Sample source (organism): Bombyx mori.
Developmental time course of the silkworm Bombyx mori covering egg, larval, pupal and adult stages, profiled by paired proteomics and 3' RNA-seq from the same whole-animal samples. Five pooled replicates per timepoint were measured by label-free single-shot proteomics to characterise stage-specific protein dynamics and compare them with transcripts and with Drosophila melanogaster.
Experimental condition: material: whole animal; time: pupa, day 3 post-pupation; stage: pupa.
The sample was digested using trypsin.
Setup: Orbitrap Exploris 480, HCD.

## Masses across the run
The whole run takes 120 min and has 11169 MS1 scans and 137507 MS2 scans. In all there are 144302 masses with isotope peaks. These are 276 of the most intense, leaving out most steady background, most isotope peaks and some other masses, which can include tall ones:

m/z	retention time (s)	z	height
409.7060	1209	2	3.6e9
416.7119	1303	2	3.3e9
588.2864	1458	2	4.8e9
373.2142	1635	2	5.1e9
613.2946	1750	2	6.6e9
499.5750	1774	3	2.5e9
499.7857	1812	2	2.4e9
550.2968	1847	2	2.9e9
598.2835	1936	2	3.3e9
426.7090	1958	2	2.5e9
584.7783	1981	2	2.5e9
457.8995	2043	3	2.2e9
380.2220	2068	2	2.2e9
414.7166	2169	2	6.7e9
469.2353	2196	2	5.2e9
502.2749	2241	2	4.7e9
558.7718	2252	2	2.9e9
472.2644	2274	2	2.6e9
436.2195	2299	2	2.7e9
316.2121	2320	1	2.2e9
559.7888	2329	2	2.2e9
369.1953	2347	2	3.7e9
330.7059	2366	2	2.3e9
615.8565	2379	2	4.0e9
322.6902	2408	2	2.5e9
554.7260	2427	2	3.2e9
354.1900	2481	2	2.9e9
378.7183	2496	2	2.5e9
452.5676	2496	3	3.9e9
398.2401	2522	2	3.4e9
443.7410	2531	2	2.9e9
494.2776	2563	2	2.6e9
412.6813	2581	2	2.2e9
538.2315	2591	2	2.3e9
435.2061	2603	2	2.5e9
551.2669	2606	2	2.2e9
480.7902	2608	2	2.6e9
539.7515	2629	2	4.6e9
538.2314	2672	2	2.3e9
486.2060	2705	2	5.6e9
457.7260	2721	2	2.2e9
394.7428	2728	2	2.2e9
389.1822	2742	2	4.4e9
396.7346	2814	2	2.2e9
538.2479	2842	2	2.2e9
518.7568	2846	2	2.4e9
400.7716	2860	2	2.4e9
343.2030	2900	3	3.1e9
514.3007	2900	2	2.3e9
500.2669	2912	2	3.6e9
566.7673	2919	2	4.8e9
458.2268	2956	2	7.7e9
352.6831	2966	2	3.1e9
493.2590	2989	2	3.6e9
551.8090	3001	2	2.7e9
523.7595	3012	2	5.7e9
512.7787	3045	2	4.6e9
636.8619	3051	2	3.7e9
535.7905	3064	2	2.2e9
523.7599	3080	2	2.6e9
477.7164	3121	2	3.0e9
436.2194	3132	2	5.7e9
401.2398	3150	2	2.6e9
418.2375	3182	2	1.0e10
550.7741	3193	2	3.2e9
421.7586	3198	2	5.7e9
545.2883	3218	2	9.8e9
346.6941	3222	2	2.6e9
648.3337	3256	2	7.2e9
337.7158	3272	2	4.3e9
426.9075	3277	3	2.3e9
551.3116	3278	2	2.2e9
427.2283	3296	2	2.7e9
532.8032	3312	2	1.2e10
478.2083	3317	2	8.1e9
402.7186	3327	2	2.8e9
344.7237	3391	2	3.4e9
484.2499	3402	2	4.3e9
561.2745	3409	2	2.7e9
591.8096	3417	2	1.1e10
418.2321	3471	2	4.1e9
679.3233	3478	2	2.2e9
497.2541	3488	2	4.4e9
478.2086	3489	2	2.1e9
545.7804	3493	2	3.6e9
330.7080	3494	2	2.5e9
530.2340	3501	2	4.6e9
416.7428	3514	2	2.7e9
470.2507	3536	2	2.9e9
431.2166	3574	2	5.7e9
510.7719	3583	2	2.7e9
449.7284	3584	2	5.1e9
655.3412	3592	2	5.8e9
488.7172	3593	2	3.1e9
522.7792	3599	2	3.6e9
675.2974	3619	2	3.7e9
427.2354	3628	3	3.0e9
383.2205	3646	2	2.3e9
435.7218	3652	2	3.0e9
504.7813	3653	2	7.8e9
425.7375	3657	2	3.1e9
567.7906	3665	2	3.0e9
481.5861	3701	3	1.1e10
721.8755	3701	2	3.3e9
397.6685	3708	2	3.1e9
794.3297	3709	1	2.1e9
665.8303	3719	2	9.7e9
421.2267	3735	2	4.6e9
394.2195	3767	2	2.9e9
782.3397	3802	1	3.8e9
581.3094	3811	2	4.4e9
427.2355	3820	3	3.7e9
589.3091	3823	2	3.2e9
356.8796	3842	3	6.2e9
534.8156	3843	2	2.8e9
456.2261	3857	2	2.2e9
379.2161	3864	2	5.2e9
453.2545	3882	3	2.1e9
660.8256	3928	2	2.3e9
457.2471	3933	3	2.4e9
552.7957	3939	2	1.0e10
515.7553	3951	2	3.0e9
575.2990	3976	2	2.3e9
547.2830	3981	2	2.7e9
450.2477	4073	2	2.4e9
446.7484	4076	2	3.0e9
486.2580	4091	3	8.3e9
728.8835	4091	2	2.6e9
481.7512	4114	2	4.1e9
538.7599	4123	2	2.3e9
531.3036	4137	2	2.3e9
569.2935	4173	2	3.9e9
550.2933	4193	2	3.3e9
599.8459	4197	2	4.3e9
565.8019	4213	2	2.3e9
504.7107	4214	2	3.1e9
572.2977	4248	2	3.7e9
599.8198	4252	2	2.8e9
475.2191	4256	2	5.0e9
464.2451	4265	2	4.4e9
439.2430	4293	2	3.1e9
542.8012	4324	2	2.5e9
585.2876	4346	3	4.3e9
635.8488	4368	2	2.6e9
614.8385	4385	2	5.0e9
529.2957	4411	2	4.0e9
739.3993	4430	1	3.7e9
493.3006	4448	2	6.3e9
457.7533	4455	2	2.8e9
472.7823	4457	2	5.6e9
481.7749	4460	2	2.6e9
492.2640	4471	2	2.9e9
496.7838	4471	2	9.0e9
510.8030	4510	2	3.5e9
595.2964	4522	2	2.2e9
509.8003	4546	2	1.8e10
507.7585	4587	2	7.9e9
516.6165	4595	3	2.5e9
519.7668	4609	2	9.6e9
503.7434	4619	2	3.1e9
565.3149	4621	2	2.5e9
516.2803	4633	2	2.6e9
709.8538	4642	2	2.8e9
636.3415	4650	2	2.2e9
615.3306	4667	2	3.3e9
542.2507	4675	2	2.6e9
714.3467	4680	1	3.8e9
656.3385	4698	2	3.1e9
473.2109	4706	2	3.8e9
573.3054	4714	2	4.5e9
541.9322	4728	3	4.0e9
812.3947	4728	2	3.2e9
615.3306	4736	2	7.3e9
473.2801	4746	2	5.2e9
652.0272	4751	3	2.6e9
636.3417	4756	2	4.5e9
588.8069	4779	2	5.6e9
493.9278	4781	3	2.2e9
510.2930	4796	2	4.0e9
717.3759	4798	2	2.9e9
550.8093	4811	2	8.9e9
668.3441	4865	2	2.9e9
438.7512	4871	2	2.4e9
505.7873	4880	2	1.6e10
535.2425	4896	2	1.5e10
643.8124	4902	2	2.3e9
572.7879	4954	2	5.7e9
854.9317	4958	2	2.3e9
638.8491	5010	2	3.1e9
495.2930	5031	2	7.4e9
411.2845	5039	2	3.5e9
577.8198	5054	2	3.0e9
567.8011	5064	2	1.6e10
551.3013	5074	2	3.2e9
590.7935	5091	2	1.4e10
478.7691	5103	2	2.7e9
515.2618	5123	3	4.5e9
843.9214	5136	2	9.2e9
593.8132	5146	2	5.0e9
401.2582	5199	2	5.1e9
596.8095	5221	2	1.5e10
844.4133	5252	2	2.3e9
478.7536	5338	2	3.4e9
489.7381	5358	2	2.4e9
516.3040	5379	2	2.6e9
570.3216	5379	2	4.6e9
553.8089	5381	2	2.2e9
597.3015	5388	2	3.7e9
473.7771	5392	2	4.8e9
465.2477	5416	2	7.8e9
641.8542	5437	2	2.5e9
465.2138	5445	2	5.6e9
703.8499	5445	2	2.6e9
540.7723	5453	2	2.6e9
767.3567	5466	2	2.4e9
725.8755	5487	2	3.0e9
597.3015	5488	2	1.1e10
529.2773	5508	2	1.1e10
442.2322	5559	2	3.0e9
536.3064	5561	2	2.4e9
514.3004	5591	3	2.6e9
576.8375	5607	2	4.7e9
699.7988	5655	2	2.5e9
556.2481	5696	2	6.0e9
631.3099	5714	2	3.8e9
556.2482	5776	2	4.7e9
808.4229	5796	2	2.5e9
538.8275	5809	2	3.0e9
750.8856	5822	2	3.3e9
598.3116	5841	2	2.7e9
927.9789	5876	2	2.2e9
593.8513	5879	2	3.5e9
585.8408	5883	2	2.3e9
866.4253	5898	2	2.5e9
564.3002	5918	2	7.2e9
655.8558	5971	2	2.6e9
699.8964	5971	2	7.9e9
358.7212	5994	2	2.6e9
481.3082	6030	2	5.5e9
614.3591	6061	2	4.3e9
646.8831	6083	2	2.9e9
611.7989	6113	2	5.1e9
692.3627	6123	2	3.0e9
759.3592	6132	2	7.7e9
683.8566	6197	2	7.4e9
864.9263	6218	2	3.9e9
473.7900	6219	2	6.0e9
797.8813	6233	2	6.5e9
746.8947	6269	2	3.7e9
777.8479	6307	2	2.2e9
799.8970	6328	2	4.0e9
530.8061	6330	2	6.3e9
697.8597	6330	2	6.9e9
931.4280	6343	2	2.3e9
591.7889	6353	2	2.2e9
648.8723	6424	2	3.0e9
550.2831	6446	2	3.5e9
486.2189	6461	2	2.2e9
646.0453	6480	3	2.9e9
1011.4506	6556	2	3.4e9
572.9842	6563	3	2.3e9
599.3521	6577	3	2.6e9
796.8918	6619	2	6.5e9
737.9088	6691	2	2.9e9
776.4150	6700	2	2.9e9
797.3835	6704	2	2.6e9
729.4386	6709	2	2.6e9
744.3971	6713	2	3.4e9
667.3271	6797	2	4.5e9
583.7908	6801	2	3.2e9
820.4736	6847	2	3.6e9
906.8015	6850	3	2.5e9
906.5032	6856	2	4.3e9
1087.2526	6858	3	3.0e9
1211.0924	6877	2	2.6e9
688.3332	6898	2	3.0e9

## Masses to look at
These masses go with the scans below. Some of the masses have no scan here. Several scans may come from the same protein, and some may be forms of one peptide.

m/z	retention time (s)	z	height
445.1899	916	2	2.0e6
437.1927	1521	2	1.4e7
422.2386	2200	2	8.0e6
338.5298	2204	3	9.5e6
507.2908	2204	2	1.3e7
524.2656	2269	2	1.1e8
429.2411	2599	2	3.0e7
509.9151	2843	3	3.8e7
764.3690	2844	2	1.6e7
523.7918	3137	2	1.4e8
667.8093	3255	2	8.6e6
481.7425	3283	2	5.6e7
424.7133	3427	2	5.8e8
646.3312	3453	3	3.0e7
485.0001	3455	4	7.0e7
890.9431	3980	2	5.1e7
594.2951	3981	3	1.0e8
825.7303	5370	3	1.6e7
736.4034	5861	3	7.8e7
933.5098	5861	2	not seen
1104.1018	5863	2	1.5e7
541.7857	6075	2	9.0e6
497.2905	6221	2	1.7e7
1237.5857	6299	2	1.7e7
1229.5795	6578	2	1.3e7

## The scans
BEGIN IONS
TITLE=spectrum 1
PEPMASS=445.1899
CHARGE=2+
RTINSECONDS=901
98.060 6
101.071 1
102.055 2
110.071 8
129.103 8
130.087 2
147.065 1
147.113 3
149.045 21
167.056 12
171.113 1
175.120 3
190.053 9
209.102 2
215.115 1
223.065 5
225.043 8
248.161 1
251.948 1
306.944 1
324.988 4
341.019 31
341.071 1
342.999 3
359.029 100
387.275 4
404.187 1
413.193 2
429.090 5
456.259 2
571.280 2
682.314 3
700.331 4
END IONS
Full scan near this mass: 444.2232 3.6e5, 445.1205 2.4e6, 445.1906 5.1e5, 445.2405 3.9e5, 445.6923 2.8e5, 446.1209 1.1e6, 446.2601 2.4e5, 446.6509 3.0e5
Top hit: (ac)-M(ox)EDAHTK [high]
Protein: Calcium-transporting ATPase (100302733, A0A8R2LWT8)
Explained peaks:
102.06  immonium E
110.07  immonium H
129.10  y1-H2O
130.09  y1-NH3
147.11  y1
190.05  b1
248.16  y2
413.19  p-CH4SO^2
456.26  y4
571.28  y5
682.31  y6-H2O
700.33  y6

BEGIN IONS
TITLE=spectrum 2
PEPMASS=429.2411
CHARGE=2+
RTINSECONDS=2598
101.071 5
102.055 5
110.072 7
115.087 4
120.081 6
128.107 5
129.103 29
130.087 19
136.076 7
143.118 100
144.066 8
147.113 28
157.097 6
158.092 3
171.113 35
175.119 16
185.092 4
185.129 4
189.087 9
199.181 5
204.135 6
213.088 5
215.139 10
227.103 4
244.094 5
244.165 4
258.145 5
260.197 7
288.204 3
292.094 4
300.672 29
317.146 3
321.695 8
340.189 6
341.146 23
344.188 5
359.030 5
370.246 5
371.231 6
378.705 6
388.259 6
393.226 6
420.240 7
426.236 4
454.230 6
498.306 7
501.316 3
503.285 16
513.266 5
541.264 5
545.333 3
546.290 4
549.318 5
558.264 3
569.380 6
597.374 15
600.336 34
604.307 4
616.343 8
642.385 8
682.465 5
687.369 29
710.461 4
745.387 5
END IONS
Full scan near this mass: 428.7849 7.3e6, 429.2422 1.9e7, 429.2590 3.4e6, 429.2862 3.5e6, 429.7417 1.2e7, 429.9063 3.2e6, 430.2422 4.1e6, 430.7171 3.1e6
Top hit: GLSPDQIK [very high]
Protein: Calcium-transporting ATPase (100302733, A0A8R2LWT8)
Explained peaks:
101.07  immonium Q
129.10  y1-H2O
130.09  y1-NH3
143.12  a2
147.11  y1
157.10  internal SP-CO
171.11  b2
185.09  internal SP
213.09  internal PD
244.09  internal DQ
258.15  b3
260.20  y2
300.67  y5^2
341.15  internal PDQ
344.19  y6^2
370.25  y3-H2O
371.23  y3-NH3
388.26  y3
420.24  p-H2O^2
454.23  internal PDQI
503.29  y4
600.34  y5
687.37  y6

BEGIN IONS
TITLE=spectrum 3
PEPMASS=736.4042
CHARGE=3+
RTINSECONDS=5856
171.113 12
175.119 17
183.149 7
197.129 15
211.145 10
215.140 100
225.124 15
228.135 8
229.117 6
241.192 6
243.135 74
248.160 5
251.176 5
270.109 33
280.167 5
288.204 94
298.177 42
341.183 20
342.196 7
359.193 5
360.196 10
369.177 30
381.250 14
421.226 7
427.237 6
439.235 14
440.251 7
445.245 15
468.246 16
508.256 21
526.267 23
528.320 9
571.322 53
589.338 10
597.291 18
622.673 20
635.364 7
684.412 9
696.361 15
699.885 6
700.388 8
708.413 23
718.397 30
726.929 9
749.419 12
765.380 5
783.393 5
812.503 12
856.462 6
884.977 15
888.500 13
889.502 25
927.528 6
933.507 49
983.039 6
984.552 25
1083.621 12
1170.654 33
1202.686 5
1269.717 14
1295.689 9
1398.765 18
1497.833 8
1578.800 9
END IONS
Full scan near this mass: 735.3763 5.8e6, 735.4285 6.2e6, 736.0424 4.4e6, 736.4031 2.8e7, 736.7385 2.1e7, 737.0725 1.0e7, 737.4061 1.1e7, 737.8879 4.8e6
Top hit: EIVPGDVVEVSVGDKIPADIR [very high]
Protein: Calcium-transporting ATPase (100302733, A0A8R2LWT8)
Explained peaks:
175.12  y1
183.15  internal IP-CO
197.13  internal VP
211.15  internal IP
215.14  a2
225.12  b2-H2O
229.12  internal VE
243.14  b2
270.11  internal PGD
288.20  y2
369.18  internal VPGD
468.25  internal PGDVV
571.32  y5
597.29  internal PGDVVE
622.67  y18^3
635.36  y12^2
684.41  y6
699.89  y13^2
700.39  y13^2+i
749.42  y14^2
812.50  y7
856.46  y16^2
884.98  y17^2
927.53  y8
933.51  y18^2
983.04  y19^2
984.55  y9
1083.62  y10
1170.65  y11
1269.72  y12
1398.77  y13
1497.83  y14

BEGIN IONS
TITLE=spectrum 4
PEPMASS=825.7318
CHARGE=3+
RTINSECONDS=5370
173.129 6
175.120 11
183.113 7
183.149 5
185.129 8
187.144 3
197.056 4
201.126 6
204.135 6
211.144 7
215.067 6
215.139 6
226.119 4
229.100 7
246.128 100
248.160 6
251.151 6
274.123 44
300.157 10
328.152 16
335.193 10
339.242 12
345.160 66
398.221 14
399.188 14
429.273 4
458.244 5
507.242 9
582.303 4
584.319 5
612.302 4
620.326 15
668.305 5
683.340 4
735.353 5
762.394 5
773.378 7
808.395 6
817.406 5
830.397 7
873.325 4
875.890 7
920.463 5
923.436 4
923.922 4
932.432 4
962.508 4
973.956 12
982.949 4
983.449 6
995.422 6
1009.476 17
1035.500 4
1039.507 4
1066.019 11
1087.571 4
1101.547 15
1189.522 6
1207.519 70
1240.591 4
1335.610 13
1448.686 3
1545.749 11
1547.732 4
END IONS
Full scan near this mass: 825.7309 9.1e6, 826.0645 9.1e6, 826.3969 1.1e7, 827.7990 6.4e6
Top hit: C(cam)LALATADNPLKPDEMDLGDSTK [very high]
Protein: Calcium-transporting ATPase (100302733, A0A8R2LWT8)
Explained peaks:
183.15  internal PL-CO
185.13  internal LA
211.14  internal PL
246.13  a2
248.16  y2
274.12  b2
335.19  y3
339.24  internal PLK
345.16  b3
458.24  b4
507.24  y5
620.33  y6
668.31  y12^2
735.35  y7
773.38  y14^2
830.40  y15^2
923.44  y17^2
973.96  y18^2
1009.48  y19^2
1066.02  y20^2
1207.52  y11
1335.61  y12
1448.69  y13
1545.75  y14

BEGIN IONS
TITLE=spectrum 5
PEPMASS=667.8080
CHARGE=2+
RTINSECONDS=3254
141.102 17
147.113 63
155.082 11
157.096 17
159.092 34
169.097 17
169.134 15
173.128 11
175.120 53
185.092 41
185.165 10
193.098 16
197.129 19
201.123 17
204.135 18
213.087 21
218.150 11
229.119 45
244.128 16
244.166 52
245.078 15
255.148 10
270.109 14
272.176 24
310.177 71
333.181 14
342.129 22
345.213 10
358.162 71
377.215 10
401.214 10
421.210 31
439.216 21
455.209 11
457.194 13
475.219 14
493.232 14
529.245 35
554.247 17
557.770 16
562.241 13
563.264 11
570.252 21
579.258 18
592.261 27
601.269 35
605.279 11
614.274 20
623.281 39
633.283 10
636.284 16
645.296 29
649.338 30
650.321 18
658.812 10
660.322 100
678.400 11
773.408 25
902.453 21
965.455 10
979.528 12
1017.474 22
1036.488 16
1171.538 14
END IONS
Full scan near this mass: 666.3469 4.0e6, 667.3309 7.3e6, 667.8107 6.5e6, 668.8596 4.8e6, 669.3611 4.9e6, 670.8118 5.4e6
Top hit: YGPN(deam)ELPTEEGK [very high]
Protein: Calcium-transporting ATPase (100302733, A0A8R2LWT8)
Explained peaks:
147.11  y1
193.10  a2
204.14  y2
270.11  internal GPN(deam)
333.18  y3
342.13  internal PN(deam)E
358.16  internal N(deam)EL
457.19  internal PTEE
557.77  y10^2
563.26  y5
658.81  p-H2O^2
660.32  y6
773.41  y7
902.45  y8
1017.47  y9
1171.54  y11

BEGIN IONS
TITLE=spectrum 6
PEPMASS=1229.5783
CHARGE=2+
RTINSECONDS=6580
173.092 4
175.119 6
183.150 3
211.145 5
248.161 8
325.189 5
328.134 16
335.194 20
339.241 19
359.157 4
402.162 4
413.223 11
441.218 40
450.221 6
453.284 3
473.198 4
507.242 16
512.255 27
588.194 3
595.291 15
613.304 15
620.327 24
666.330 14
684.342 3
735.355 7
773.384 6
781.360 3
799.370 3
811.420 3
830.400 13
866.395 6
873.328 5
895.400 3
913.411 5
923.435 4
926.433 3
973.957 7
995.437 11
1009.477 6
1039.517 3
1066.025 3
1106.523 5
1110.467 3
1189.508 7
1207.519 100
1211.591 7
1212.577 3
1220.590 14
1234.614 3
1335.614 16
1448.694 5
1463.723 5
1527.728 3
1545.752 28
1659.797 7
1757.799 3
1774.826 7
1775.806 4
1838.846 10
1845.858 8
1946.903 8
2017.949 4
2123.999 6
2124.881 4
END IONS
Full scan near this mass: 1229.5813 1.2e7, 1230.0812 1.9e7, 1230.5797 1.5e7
Relative to scan 4, the neutral mass is about 17.03 Da lighter. Recurring here: scan 4's y13, y14, y14^2, y15^2, y17^2, y18^2, y19^2 and y20^2. Moved by the same mass: scan 4's b3 to 328.13, b4 to 441.22.
Top hit: C(pyrocam)LALATADNPLKPDEMDLGDSTK [moderate]
Protein: Calcium-transporting ATPase (100302733, A0A8R2LWT8), if the peptide is right
Explained peaks:
173.09  internal AT
183.15  internal PL-CO
211.15  internal PL
248.16  y2
325.19  internal NPL
328.13  b3
335.19  y3
339.24  internal PLK
359.16  internal ATAD
402.16  internal TADN
413.22  a4
441.22  b4
450.22  y4
453.28  internal NPLK
507.24  y5
512.26  b5
595.29  b6-H2O
613.30  b6
620.33  y6
666.33  b7-H2O
684.34  b7
735.36  y7
773.38  y14^2
781.36  b8-H2O
799.37  b8
830.40  y15^2
866.40  y8
895.40  b9-H2O
913.41  b9
923.44  y17^2
973.96  y18^2
995.44  y9
1009.48  y19^2
1066.03  y20^2
1106.52  b11-NH3
1110.47  y10
1189.51  y11-H2O
1207.52  y11
1234.61  b12-NH3
1335.61  y12
1448.69  y13
1463.72  b14
1527.73  y14-H2O
1545.75  y14
1659.80  y15
1757.80  y16-NH3
1774.83  y16
1838.85  b17
1845.86  y17
1946.90  y18
2017.95  y19

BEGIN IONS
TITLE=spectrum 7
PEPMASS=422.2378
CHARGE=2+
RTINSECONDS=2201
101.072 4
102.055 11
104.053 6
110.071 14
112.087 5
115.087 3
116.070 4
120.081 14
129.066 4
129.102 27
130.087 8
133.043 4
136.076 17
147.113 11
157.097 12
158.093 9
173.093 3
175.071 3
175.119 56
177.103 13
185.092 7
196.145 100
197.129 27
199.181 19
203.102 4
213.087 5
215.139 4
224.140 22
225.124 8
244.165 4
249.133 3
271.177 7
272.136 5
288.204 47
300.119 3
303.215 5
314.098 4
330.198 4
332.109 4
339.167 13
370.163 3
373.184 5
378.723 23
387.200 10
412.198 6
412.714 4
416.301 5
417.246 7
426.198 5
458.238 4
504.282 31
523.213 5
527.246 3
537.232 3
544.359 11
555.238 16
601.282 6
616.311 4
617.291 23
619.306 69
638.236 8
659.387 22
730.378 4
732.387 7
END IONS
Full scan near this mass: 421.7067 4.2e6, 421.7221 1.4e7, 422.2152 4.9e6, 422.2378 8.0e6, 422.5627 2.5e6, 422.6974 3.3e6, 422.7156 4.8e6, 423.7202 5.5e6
Top hit: SPDQIKR [very high]
Protein: Calcium-transporting ATPase (100302733, A0A8R2LWT8)
Explained peaks:
101.07  immonium Q
112.09  immonium R-NH3
157.10  a2
158.09  y1-NH3
175.12  y1
185.09  b2
300.12  b3
303.22  y2
330.20  y5^2
378.72  y6^2
416.30  y3
544.36  y4
659.39  y5

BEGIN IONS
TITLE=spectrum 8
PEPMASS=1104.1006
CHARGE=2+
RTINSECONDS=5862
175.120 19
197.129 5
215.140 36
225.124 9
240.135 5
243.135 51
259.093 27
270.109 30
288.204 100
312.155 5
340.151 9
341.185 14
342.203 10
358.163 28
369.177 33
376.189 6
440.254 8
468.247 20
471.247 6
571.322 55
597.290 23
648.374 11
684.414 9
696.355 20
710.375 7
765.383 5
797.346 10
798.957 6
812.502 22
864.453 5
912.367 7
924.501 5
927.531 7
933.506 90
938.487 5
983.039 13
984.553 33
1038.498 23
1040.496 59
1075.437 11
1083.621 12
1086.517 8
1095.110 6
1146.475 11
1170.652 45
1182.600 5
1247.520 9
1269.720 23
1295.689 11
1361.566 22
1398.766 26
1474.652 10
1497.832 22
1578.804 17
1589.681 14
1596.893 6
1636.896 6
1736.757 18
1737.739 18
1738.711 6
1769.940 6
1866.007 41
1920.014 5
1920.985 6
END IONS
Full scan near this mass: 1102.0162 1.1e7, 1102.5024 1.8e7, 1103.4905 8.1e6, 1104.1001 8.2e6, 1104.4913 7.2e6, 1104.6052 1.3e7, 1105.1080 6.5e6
The same neutral mass as scan 3, in a different charge state and at about the same time. The peaks in common include scan 3's y9, y10, y11, y12, y13, y14, y18^2 and y19^2.
Top hit: EIVPGDVVEVSVGDKIPADIR [very high]
Protein: Calcium-transporting ATPase (100302733, A0A8R2LWT8)
Explained peaks:
175.12  y1
197.13  internal VP
215.14  a2
225.12  b2-H2O
243.14  b2
270.11  internal PGD
288.20  y2
342.20  b3
369.18  internal VPGD
468.25  internal PGDVV
571.32  y5
597.29  internal PGDVVE
710.38  b7
798.96  y15^2
812.50  y7
924.50  y18-H2O^2
927.53  y8
933.51  y18^2
938.49  b9
983.04  y19^2
984.55  y9
1083.62  y10
1170.65  y11
1269.72  y12
1398.77  y13
1497.83  y14
1596.89  y15
1636.90  b16
1866.01  y18
1920.01  b19

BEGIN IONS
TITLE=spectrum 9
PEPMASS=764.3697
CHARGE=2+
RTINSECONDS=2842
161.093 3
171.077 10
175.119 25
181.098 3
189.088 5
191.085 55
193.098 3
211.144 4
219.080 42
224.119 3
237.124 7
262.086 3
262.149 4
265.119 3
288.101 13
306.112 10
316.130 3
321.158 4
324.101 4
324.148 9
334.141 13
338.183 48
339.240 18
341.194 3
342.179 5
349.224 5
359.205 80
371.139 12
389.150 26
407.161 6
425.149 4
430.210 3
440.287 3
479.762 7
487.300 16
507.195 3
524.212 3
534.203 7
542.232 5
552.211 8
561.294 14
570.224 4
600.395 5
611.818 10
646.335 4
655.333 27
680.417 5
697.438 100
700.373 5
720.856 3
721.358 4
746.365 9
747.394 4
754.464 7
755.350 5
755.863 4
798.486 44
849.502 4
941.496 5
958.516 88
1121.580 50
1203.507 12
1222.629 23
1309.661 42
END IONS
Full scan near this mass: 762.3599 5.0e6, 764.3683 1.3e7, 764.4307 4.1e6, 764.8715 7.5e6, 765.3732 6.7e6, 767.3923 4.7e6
Top hit: SMSTYC(cam)TPLKPSR [very high]
Protein: Calcium-transporting ATPase (100302733, A0A8R2LWT8)
Explained peaks:
161.09  internal ST-CO
171.08  internal ST-H2O
175.12  y1
189.09  internal ST
191.09  a2
211.14  internal PL
219.08  b2
237.12  internal TY-CO
262.09  internal C(cam)T
262.15  y2
265.12  internal TY
288.10  b3-H2O
306.11  b3
324.10  internal YC(cam)
339.24  internal PLK
341.19  y3-H2O
342.18  y3-NH3
349.22  y6^2
359.21  y3
389.15  b4-H2O
407.16  b4
425.15  internal TYC(cam)
440.29  internal TPLK
479.76  y8^2
487.30  y4
542.23  a5
552.21  b5-H2O
561.29  y9^2
570.22  b5
611.82  y10^2
646.34  y11-H2O^2
655.33  y11^2
680.42  y6-NH3
697.44  y6
720.86  y12^2
721.36  y12^2+i
755.86  p-NH3^2
798.49  y7
941.50  y8-NH3
958.52  y8
1121.58  y9
1222.63  y10
1309.66  y11

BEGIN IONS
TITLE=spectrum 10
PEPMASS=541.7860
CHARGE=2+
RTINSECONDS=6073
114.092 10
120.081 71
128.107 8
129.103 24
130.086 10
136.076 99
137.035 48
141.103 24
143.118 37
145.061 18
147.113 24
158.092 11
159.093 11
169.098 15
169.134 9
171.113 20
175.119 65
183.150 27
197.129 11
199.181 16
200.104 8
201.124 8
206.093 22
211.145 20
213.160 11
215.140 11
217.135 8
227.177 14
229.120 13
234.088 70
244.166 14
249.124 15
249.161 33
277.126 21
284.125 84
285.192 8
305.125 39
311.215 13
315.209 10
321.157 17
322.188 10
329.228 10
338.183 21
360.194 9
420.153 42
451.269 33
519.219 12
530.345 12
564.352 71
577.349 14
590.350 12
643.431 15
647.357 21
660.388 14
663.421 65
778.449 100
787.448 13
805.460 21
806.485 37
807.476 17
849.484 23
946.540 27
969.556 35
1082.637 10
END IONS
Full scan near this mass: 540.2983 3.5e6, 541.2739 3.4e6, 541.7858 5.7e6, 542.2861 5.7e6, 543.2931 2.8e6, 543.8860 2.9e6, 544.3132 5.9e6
Top hit: IASC(cam)SLLYR [moderate]
Protein: Multidrug resistance-associated protein 4-like (A0A8R2DLJ9), if the peptide is right
Explained peaks:
136.08  immonium Y
158.09  y1-NH3
175.12  y1
244.17  a3
321.16  y2-NH3
338.18  y2
451.27  y3
564.35  y4

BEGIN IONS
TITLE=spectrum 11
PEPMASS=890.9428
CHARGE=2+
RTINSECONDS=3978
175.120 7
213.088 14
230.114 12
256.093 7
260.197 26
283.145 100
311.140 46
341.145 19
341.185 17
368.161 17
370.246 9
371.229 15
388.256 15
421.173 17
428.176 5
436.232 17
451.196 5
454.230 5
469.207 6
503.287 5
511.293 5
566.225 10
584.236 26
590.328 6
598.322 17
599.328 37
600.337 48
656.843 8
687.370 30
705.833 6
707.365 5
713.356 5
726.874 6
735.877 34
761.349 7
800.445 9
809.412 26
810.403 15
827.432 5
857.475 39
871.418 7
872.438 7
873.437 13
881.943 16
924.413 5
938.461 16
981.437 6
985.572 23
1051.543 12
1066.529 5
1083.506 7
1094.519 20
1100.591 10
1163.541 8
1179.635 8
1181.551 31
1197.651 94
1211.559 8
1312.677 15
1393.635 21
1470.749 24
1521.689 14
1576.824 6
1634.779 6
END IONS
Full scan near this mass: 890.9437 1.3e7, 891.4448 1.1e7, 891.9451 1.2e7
Against scan 2, this peptide measures about 923.40 Da heavier. The peaks in common include that scan's y2, y3, y4, y5 and y6. Shifted by that mass: scan 2's b2 to 1094.52 (b10 here), b3 to 1181.55 (b11 here).
Top hit: YFGTDPDKGLSPDQIK [very high]
Protein: Calcium-transporting ATPase (100302733, A0A8R2LWT8)
Explained peaks:
213.09  internal DP
260.20  y2
283.15  a2
311.14  b2
341.15  internal PDQ
341.19  internal PDK
368.16  b3
370.25  y3-H2O
371.23  y3-NH3
388.26  y3
421.17  internal FGTD
428.18  internal SPDQ
451.20  b4-H2O
454.23  internal PDQI
469.21  b4
503.29  y4
566.23  b5-H2O
584.24  b5
590.33  y11-H2O^2
598.32  internal PDKGLS
599.33  y11^2
600.34  y5
656.84  y12^2
687.37  y6
707.37  y13^2
726.87  y14-H2O^2
735.88  y14^2
761.35  b14^2
809.41  y15^2
857.48  y8
881.94  p-H2O^2
924.41  b8
981.44  b9
985.57  y9
1066.53  a10
1094.52  b10
1100.59  y10
1163.54  b11-H2O
1179.64  y11-H2O
1181.55  b11
1197.65  y11
1312.68  y12
1393.64  b13
1470.75  y14
1521.69  b14
1634.78  b15

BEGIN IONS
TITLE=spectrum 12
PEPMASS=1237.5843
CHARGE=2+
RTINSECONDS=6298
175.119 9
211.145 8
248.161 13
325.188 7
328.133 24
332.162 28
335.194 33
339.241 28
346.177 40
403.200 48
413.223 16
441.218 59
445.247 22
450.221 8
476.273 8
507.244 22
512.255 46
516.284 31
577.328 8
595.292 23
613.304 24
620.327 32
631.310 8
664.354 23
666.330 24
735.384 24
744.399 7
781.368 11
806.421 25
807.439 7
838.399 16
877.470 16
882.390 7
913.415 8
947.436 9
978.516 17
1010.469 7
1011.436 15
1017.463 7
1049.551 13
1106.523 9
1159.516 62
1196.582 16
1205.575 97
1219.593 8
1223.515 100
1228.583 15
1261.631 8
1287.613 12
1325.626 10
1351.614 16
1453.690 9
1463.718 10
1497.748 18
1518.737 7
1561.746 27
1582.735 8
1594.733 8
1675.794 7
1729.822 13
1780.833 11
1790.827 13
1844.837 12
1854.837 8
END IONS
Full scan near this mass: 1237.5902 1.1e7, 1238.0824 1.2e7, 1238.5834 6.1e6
Top hit: C(pyrocam)LALATADNPLKPDEM(ox)DLGDSTK [low]
Protein: Calcium-transporting ATPase (100302733, A0A8R2LWT8), if the peptide is right
Explained peaks:
211.15  internal PL
248.16  y2
325.19  internal NPL
328.13  b3
335.19  y3
339.24  internal PLK
413.22  a4
441.22  b4
450.22  y4
507.24  y5
512.26  b5
595.29  b6-H2O
613.30  b6
620.33  y6
666.33  b7-H2O
838.40  y15^2
882.39  y8
913.42  b9
947.44  y9-CH4SO
1010.47  b10
1011.44  y9
1106.52  b11-NH3
1159.52  y11-CH4SO
1205.58  p-CH4SO^2
1223.52  y11
1228.58  p-H2O^2
1287.61  y12-CH4SO
1351.61  y12
1463.72  b14
1497.75  y14-CH4SO
1561.75  y14
1675.79  y15
1790.83  y16
1844.84  y17-NH3
1854.84  b17

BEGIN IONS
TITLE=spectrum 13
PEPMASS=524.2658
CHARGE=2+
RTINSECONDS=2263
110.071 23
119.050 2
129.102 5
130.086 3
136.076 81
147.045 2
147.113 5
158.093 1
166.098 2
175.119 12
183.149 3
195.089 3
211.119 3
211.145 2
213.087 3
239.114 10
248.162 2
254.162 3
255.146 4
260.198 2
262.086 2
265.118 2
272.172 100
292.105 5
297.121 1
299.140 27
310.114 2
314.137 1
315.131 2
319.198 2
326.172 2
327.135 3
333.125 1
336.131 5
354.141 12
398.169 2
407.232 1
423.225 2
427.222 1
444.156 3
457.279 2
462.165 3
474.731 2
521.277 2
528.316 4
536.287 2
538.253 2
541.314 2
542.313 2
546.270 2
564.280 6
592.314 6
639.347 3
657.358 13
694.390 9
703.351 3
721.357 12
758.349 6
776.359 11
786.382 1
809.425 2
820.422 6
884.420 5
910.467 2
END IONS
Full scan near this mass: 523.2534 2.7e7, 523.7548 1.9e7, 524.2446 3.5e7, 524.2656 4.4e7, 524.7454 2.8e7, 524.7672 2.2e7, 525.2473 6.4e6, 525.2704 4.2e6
Top hit: HTDPIPDPR [very high]
Protein: Calcium-transporting ATPase (100302733, A0A8R2LWT8)
Explained peaks:
110.07  immonium H
158.09  y1-NH3
175.12  y1
183.15  internal PI-CO
211.12  a2
211.15  internal PI
213.09  internal DP
239.11  b2
254.16  y2-H2O
255.15  y2-NH3
272.17  y2
314.14  internal TDP
326.17  internal DPI
336.13  b3-H2O
354.14  b3
423.23  internal DPIP
427.22  internal TDPI
536.29  a5
546.27  b5-H2O
564.28  b5
694.39  y6
758.35  b7-H2O
776.36  b7
809.43  y7
910.47  y8
Probable co-eluting peptide: YYEANM(ox)IK (2+), giving y1 147.11, y2 260.20, b2 327.14, y3 407.23, y4 521.28, y5 592.31, y6 721.36, y7 884.42

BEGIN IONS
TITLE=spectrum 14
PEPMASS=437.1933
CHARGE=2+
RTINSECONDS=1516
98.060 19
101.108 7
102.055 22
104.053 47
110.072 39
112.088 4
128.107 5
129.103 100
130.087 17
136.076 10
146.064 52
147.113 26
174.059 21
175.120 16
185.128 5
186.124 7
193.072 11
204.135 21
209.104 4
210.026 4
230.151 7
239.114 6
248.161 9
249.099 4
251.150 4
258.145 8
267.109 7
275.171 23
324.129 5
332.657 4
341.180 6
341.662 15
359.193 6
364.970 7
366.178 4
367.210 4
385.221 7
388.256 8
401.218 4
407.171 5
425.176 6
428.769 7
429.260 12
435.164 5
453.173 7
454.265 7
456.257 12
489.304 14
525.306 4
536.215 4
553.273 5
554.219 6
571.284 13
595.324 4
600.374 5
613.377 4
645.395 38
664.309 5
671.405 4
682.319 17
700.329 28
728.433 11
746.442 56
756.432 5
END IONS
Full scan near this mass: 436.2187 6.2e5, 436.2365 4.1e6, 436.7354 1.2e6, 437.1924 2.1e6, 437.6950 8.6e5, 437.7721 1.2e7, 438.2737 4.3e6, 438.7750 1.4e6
Compared with scan 1, this peptide measures about 15.99 Da lighter. Shared peaks include that scan's y1, y2, y4, y5 and y6. Shifted by that mass: that scan's b1 to 174.06.
Top hit: (ac)-MEDAHTK [very high]
Protein: Calcium-transporting ATPase (100302733, A0A8R2LWT8)
Explained peaks:
101.11  immonium K
102.06  immonium E
104.05  immonium M
110.07  immonium H
129.10  y1-H2O
130.09  y1-NH3
146.06  a1
147.11  y1
174.06  b1
230.15  y2-H2O
248.16  y2
324.13  internal DAH
341.66  y6-H2O^2
367.21  y3-H2O
385.22  y3
425.18  internal DAHT
453.17  internal EDAH
456.26  y4
553.27  y5-H2O
571.28  y5
682.32  y6-H2O
700.33  y6
Probable co-eluting peptide: KTGVTIAGK (2+), giving y2 204.14, y3 275.17, y4 388.26, y5 489.30, b6 600.37, y7 645.40, b7 671.41, b8 728.43, y8 746.44

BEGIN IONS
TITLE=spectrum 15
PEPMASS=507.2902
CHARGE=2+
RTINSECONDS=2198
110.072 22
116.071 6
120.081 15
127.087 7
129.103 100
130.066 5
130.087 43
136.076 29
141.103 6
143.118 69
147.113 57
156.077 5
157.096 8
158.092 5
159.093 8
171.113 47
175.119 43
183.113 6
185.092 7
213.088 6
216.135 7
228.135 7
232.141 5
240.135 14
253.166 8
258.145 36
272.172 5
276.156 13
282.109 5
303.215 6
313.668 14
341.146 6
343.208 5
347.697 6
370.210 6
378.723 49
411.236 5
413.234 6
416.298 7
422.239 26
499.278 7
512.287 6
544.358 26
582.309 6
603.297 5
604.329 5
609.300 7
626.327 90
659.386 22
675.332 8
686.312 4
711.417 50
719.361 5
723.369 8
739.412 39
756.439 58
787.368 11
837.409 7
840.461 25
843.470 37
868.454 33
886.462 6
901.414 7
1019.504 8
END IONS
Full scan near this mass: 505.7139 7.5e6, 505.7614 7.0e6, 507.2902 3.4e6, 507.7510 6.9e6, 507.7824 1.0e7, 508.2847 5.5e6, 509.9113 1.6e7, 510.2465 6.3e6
Against scan 2, this peptide measures about 156.10 Da heavier. Shared peaks include that scan's b2 and b3. Moved by the same mass: that scan's y1 to 303.22 (y2 here), y2 to 416.30 (y3 here), y3 to 544.36 (y4 here), y4 to 659.39 (y5 here), y5 to 756.44 (y6 here).
Top hit: GLSPDQIKR [very high]
Protein: Calcium-transporting ATPase (100302733, A0A8R2LWT8)
Explained peaks:
143.12  a2
157.10  internal SP-CO
158.09  y1-NH3
171.11  b2
175.12  y1
185.09  internal SP
213.09  internal PD
240.14  b3-H2O
258.15  b3
303.22  y2
341.15  internal PDQ
370.21  y6-NH3^2
378.72  y6^2
413.23  y7-H2O^2
416.30  y3
422.24  y7^2
544.36  y4
659.39  y5
739.41  y6-NH3
756.44  y6
843.47  y7

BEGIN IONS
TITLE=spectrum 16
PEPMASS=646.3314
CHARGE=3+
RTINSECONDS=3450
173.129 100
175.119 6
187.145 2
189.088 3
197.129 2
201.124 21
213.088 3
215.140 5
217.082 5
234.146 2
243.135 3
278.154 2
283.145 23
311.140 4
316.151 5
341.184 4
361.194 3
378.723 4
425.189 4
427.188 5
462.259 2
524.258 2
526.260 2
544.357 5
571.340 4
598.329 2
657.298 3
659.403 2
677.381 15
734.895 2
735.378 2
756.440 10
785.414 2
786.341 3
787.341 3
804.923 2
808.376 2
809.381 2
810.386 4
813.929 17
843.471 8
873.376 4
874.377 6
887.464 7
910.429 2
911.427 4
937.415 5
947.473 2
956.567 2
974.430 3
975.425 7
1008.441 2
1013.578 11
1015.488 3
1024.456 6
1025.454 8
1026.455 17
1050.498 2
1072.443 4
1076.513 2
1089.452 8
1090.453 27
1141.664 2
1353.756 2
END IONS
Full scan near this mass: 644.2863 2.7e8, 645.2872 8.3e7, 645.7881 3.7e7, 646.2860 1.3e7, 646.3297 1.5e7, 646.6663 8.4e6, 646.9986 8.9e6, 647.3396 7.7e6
Compared with scan 11, the neutral mass is about 156.10 Da heavier. The peaks in common include scan 11's b2. Shifted by that mass: that scan's y3 to 544.36 (y4 here), y5 to 756.44 (y6 here), y6 to 843.47 (y7 here), y8 to 1013.58 (y9 here), y9 to 1141.66 (y10 here).
Top hit: YFGTDPDKGLSPDQIKR [very high]
Protein: Calcium-transporting ATPase (100302733, A0A8R2LWT8)
Explained peaks:
175.12  y1
283.15  a2
311.14  b2
341.18  internal PDK
378.72  y6^2
544.36  y4
571.34  y10^2
677.38  y12^2
734.90  y13^2
756.44  y6
785.41  y14^2
804.92  y15-H2O^2
809.38  b15-NH3^2
813.93  y15^2
843.47  y7
887.46  y16^2
1013.58  y9
1076.51  b10-H2O
1141.66  y10
1353.76  y12

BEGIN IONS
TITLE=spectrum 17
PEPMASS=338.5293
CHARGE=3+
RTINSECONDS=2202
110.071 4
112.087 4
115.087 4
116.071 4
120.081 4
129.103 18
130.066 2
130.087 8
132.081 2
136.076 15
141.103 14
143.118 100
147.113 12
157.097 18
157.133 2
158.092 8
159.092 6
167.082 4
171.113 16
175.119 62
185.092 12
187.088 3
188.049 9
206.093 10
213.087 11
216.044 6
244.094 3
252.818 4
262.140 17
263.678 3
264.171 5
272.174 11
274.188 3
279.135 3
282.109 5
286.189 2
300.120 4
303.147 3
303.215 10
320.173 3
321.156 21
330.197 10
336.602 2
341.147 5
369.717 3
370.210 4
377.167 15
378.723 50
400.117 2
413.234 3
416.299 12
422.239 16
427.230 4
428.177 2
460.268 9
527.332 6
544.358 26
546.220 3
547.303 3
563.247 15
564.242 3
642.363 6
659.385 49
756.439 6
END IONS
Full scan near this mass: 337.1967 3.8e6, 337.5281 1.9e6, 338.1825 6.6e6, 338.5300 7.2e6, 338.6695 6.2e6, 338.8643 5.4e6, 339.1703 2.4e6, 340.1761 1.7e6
Same neutral mass as scan 15, at another charge and at about the same time. Recurring here: scan 15's y1, y2, y3, y4, y5, y6, y6^2 and y7^2.
Top hit: GLSPDQIKR [very high]
Protein: Calcium-transporting ATPase (100302733, A0A8R2LWT8)
Explained peaks:
112.09  immonium R-NH3
143.12  a2
157.10  internal SP-CO
158.09  y1-NH3
167.08  internal SP-H2O
171.11  b2
175.12  y1
185.09  internal SP
213.09  internal PD
244.09  internal DQ
252.82  y6^3
264.17  y4-NH3^2
282.11  internal SPD-H2O
286.19  y2-NH3
300.12  internal SPD
303.22  y2
330.20  y5^2
341.15  internal PDQ
369.72  y6-H2O^2
370.21  y6-NH3^2
378.72  y6^2
413.23  y7-H2O^2
416.30  y3
422.24  y7^2
428.18  internal SPDQ
527.33  y4-NH3
544.36  y4
642.36  y5-NH3
659.39  y5
756.44  y6

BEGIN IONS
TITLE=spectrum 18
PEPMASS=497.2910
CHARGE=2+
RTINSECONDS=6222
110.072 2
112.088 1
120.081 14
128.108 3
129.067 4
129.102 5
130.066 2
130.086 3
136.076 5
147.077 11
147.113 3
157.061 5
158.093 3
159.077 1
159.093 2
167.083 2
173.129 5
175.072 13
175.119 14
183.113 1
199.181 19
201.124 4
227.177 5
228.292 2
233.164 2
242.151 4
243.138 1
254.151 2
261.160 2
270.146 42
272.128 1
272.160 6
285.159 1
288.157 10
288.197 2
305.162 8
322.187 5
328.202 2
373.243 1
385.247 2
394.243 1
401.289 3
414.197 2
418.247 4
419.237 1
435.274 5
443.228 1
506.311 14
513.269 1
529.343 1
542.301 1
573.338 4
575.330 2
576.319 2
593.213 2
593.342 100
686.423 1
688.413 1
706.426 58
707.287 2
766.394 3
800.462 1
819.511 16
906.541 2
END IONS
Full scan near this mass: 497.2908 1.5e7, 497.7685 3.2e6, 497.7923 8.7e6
Top hit: SSLISALFR [very high]
Protein: Multidrug resistance-associated protein 4-like (A0A8R2DLJ9)
Explained peaks:
112.09  immonium R-NH3
120.08  immonium F
147.08  a2
157.06  b2-H2O
158.09  y1-NH3
159.08  internal SA
173.13  internal SL-CO
175.07  b2
175.12  y1
183.11  internal SL-H2O
199.18  internal LI-CO
201.12  internal SL
227.18  internal LI
233.16  internal LF-CO
254.15  internal ISA-H2O
261.16  internal LF
270.15  b3-H2O
272.16  internal ISA
288.16  b3
305.16  y2-NH3
322.19  y2
385.25  internal LISA
418.25  y3-NH3
435.27  y3
506.31  y4
575.33  y5-H2O
576.32  y5-NH3
593.34  y5
688.41  y6-H2O
706.43  y6
819.51  y7
906.54  y8

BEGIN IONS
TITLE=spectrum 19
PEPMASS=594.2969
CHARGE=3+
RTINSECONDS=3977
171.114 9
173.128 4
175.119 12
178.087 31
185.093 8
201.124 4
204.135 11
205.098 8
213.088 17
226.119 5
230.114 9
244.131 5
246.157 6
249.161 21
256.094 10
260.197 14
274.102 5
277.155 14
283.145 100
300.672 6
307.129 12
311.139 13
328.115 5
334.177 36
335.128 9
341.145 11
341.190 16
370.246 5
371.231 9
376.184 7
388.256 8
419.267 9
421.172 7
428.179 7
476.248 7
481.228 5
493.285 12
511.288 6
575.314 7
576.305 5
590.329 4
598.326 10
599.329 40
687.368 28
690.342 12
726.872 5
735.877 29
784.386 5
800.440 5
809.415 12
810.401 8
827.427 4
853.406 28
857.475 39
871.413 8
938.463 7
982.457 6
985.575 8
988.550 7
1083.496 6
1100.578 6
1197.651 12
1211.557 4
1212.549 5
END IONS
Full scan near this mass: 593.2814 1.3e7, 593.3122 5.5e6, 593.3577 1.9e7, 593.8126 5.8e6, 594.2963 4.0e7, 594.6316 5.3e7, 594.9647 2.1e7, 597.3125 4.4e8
Same neutral mass as scan 11, in a different charge state and at about the same time. Recurring here: that scan's y3, y6, y8, y9, y11, y11^2, y14^2 and y15^2.
Top hit: YFGTDPDKGLSPDQIK [very high]
Protein: Calcium-transporting ATPase (100302733, A0A8R2LWT8)
Explained peaks:
171.11  internal GL
173.13  internal LS-CO
185.09  internal SP
201.12  internal LS
205.10  internal FG
213.09  internal DP
244.13  internal DK
256.09  internal GTD-H2O
260.20  y2
274.10  internal GTD
283.15  a2
300.67  y5^2
311.14  b2
328.12  internal DPD
341.15  internal PDQ
370.25  y3-H2O
371.23  y3-NH3
388.26  y3
421.17  internal FGTD
428.18  internal SPDQ
493.29  y9^2
511.29  internal PDKGL
590.33  y11-H2O^2
599.33  y11^2
687.37  y6
726.87  y14-H2O^2
735.88  y14^2
809.42  y15^2
857.48  y8
985.58  y9
1197.65  y11

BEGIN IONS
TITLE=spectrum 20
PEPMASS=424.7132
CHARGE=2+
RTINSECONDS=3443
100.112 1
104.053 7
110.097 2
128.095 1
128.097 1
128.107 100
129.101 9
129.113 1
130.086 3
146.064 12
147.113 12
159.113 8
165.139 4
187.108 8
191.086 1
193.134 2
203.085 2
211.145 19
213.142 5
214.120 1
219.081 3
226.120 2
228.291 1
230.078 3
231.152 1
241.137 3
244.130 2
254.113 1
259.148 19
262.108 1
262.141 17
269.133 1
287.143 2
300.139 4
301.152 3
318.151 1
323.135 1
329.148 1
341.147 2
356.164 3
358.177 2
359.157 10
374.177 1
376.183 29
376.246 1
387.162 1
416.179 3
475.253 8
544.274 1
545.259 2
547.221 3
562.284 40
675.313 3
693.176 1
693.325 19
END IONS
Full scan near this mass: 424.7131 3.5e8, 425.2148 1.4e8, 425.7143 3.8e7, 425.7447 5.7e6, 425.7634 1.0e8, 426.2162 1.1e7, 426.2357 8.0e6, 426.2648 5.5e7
Top hit: unidentified

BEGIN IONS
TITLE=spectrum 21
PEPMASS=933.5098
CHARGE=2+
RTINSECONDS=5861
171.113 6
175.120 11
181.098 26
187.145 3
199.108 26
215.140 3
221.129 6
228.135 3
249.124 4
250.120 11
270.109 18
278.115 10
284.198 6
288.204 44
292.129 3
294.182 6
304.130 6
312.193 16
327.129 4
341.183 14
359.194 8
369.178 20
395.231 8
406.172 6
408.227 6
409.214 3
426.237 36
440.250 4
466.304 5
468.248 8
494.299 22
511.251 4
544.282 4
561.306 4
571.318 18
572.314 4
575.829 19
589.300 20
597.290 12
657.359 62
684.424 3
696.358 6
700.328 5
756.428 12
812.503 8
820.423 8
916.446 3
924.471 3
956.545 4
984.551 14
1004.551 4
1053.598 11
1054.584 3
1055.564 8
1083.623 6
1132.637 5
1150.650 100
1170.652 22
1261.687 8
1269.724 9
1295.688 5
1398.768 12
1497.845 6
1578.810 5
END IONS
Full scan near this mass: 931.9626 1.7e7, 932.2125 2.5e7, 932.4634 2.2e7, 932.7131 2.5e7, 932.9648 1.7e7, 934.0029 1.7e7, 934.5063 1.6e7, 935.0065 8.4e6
Relative to scan 8, the neutral mass is about 341.18 Da lighter. Shared peaks include that scan's y5, y7, y9, y10, y11, y12, y13 and y14. Moved by the same mass: scan 8's b16 to 1295.69 (b13 here), b19 to 1578.81 (b16 here).
Top hit: PGDVVEVSVGDKIPADIR [high]
Protein: Calcium-transporting ATPase (100302733, A0A8R2LWT8)
Explained peaks:
175.12  y1
270.11  b3
288.20  y2
341.18  a4
369.18  b4
440.25  a5
468.25  b5
571.32  y5
597.29  b6
696.36  b7
812.50  y7
984.55  y9
1083.62  y10
1170.65  y11
1269.72  y12
1295.69  b13
1398.77  y13
1497.85  y14
1578.81  b16

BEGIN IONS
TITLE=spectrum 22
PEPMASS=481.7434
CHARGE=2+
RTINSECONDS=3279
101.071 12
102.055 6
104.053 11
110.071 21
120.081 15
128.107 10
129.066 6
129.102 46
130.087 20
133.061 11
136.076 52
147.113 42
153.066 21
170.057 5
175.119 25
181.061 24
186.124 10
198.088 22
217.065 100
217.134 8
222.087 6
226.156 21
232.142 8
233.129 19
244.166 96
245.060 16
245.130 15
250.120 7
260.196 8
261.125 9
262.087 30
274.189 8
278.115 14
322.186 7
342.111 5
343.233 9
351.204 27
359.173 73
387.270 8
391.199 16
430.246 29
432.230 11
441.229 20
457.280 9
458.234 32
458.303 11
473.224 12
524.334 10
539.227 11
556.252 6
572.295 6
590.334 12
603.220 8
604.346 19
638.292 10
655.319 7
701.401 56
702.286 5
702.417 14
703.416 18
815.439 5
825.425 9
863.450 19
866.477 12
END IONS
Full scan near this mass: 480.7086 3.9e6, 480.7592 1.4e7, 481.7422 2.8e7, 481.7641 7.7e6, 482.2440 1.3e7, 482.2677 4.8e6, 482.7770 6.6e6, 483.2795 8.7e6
Top hit: M(ox)NPFNVPK [very high]
Protein: Calcium-transporting ATPase (100302733, A0A8R2LWT8)
Explained peaks:
104.05  immonium M
120.08  immonium F
129.10  y1-H2O
130.09  y1-NH3
147.11  y1
198.09  b2-CH4SO
226.16  y2-H2O
244.17  y2
245.06  b2-NH3
262.09  b2
342.11  b3-NH3
343.23  y3
351.20  y6^2
359.17  internal NPF
457.28  y4
473.22  p-NH3^2
556.25  b5-CH4SO
603.22  b5-NH3
604.35  y5
655.32  b6-CH4SO
701.40  y6
702.29  b6-NH3
815.44  y7

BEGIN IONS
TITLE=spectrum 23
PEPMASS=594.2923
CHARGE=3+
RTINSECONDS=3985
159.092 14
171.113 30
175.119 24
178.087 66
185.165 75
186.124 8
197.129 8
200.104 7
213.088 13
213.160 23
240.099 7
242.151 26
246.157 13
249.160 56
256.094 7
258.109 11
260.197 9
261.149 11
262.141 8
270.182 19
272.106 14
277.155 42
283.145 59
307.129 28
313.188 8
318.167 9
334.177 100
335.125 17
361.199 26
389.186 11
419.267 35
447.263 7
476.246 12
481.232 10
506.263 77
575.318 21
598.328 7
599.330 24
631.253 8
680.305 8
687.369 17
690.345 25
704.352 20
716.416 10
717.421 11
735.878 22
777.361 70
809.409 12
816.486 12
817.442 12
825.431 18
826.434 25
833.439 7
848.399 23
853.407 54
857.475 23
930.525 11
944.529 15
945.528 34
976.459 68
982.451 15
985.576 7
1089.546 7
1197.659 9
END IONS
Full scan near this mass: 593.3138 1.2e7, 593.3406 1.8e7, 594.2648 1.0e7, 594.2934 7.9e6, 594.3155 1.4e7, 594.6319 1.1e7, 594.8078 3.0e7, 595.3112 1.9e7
Top hit: YLTEKYEYDVTEAR selected as M+1 [high]
Protein: Translation elongation factor 2 (tef2, Q1HPK6)
Explained peaks:
175.12  y1
246.16  y2
249.16  a2
277.16  b2
476.25  y4
575.32  y5
690.35  y6
853.41  y7
982.45  y8

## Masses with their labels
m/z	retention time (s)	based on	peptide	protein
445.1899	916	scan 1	(ac)-M(ox)EDAHTK	Calcium-transporting ATPase (A0A8R2LWT8)
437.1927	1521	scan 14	(ac)-MEDAHTK	Calcium-transporting ATPase (A0A8R2LWT8)
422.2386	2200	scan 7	SPDQIKR	Calcium-transporting ATPase (A0A8R2LWT8)
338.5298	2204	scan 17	GLSPDQIKR	Calcium-transporting ATPase (A0A8R2LWT8)
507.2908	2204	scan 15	GLSPDQIKR	Calcium-transporting ATPase (A0A8R2LWT8)
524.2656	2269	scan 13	HTDPIPDPR	Calcium-transporting ATPase (A0A8R2LWT8)
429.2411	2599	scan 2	GLSPDQIK	Calcium-transporting ATPase (A0A8R2LWT8)
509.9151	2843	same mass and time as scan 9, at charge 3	SMSTYC(cam)TPLKPSR	Calcium-transporting ATPase (A0A8R2LWT8)
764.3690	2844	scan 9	SMSTYC(cam)TPLKPSR	Calcium-transporting ATPase (A0A8R2LWT8)
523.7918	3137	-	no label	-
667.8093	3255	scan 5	YGPN(deam)ELPTEEGK	Calcium-transporting ATPase (A0A8R2LWT8)
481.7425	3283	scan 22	M(ox)NPFNVPK	Calcium-transporting ATPase (A0A8R2LWT8)
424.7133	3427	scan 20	no label	-
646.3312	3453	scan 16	YFGTDPDKGLSPDQIKR	Calcium-transporting ATPase (A0A8R2LWT8)
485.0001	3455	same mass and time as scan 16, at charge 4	YFGTDPDKGLSPDQIKR	Calcium-transporting ATPase (A0A8R2LWT8)
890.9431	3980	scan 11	YFGTDPDKGLSPDQIK	Calcium-transporting ATPase (A0A8R2LWT8)
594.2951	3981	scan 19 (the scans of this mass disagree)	YFGTDPDKGLSPDQIK	Calcium-transporting ATPase (A0A8R2LWT8)
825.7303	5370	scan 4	C(cam)LALATADNPLKPDEMDLGDSTK	Calcium-transporting ATPase (A0A8R2LWT8)
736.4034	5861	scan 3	EIVPGDVVEVSVGDKIPADIR	Calcium-transporting ATPase (A0A8R2LWT8)
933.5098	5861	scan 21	PGDVVEVSVGDKIPADIR	Calcium-transporting ATPase (A0A8R2LWT8)
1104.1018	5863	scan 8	EIVPGDVVEVSVGDKIPADIR	Calcium-transporting ATPase (A0A8R2LWT8)
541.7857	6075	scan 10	IASC(cam)SLLYR (uncertain)	Multidrug resistance-associated protein 4-like (A0A8R2DLJ9), if the peptide is right
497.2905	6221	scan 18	SSLISALFR	Multidrug resistance-associated protein 4-like (A0A8R2DLJ9)
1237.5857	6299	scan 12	C(pyrocam)LALATADNPLKPDEM(ox)DLGDSTK (only a guess)	Calcium-transporting ATPase (A0A8R2LWT8), if the peptide is right
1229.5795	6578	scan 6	C(pyrocam)LALATADNPLKPDEMDLGDSTK (uncertain)	Calcium-transporting ATPase (A0A8R2LWT8), if the peptide is right

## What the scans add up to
- Scans 1, 2, 3, 4, 5, 7, 8, 9, 11, 13, 14, 15, 16, 17, 19, 21 and 22: 13 peptides of Calcium-transporting ATPase (100302733, A0A8R2LWT8). These scans cover residues 1-7, 15-31, 36-47, 144-164, 190-198, 452-459, 493-505 and 561-583 of its 1000 residues. Scans 6 and 12 may belong here too.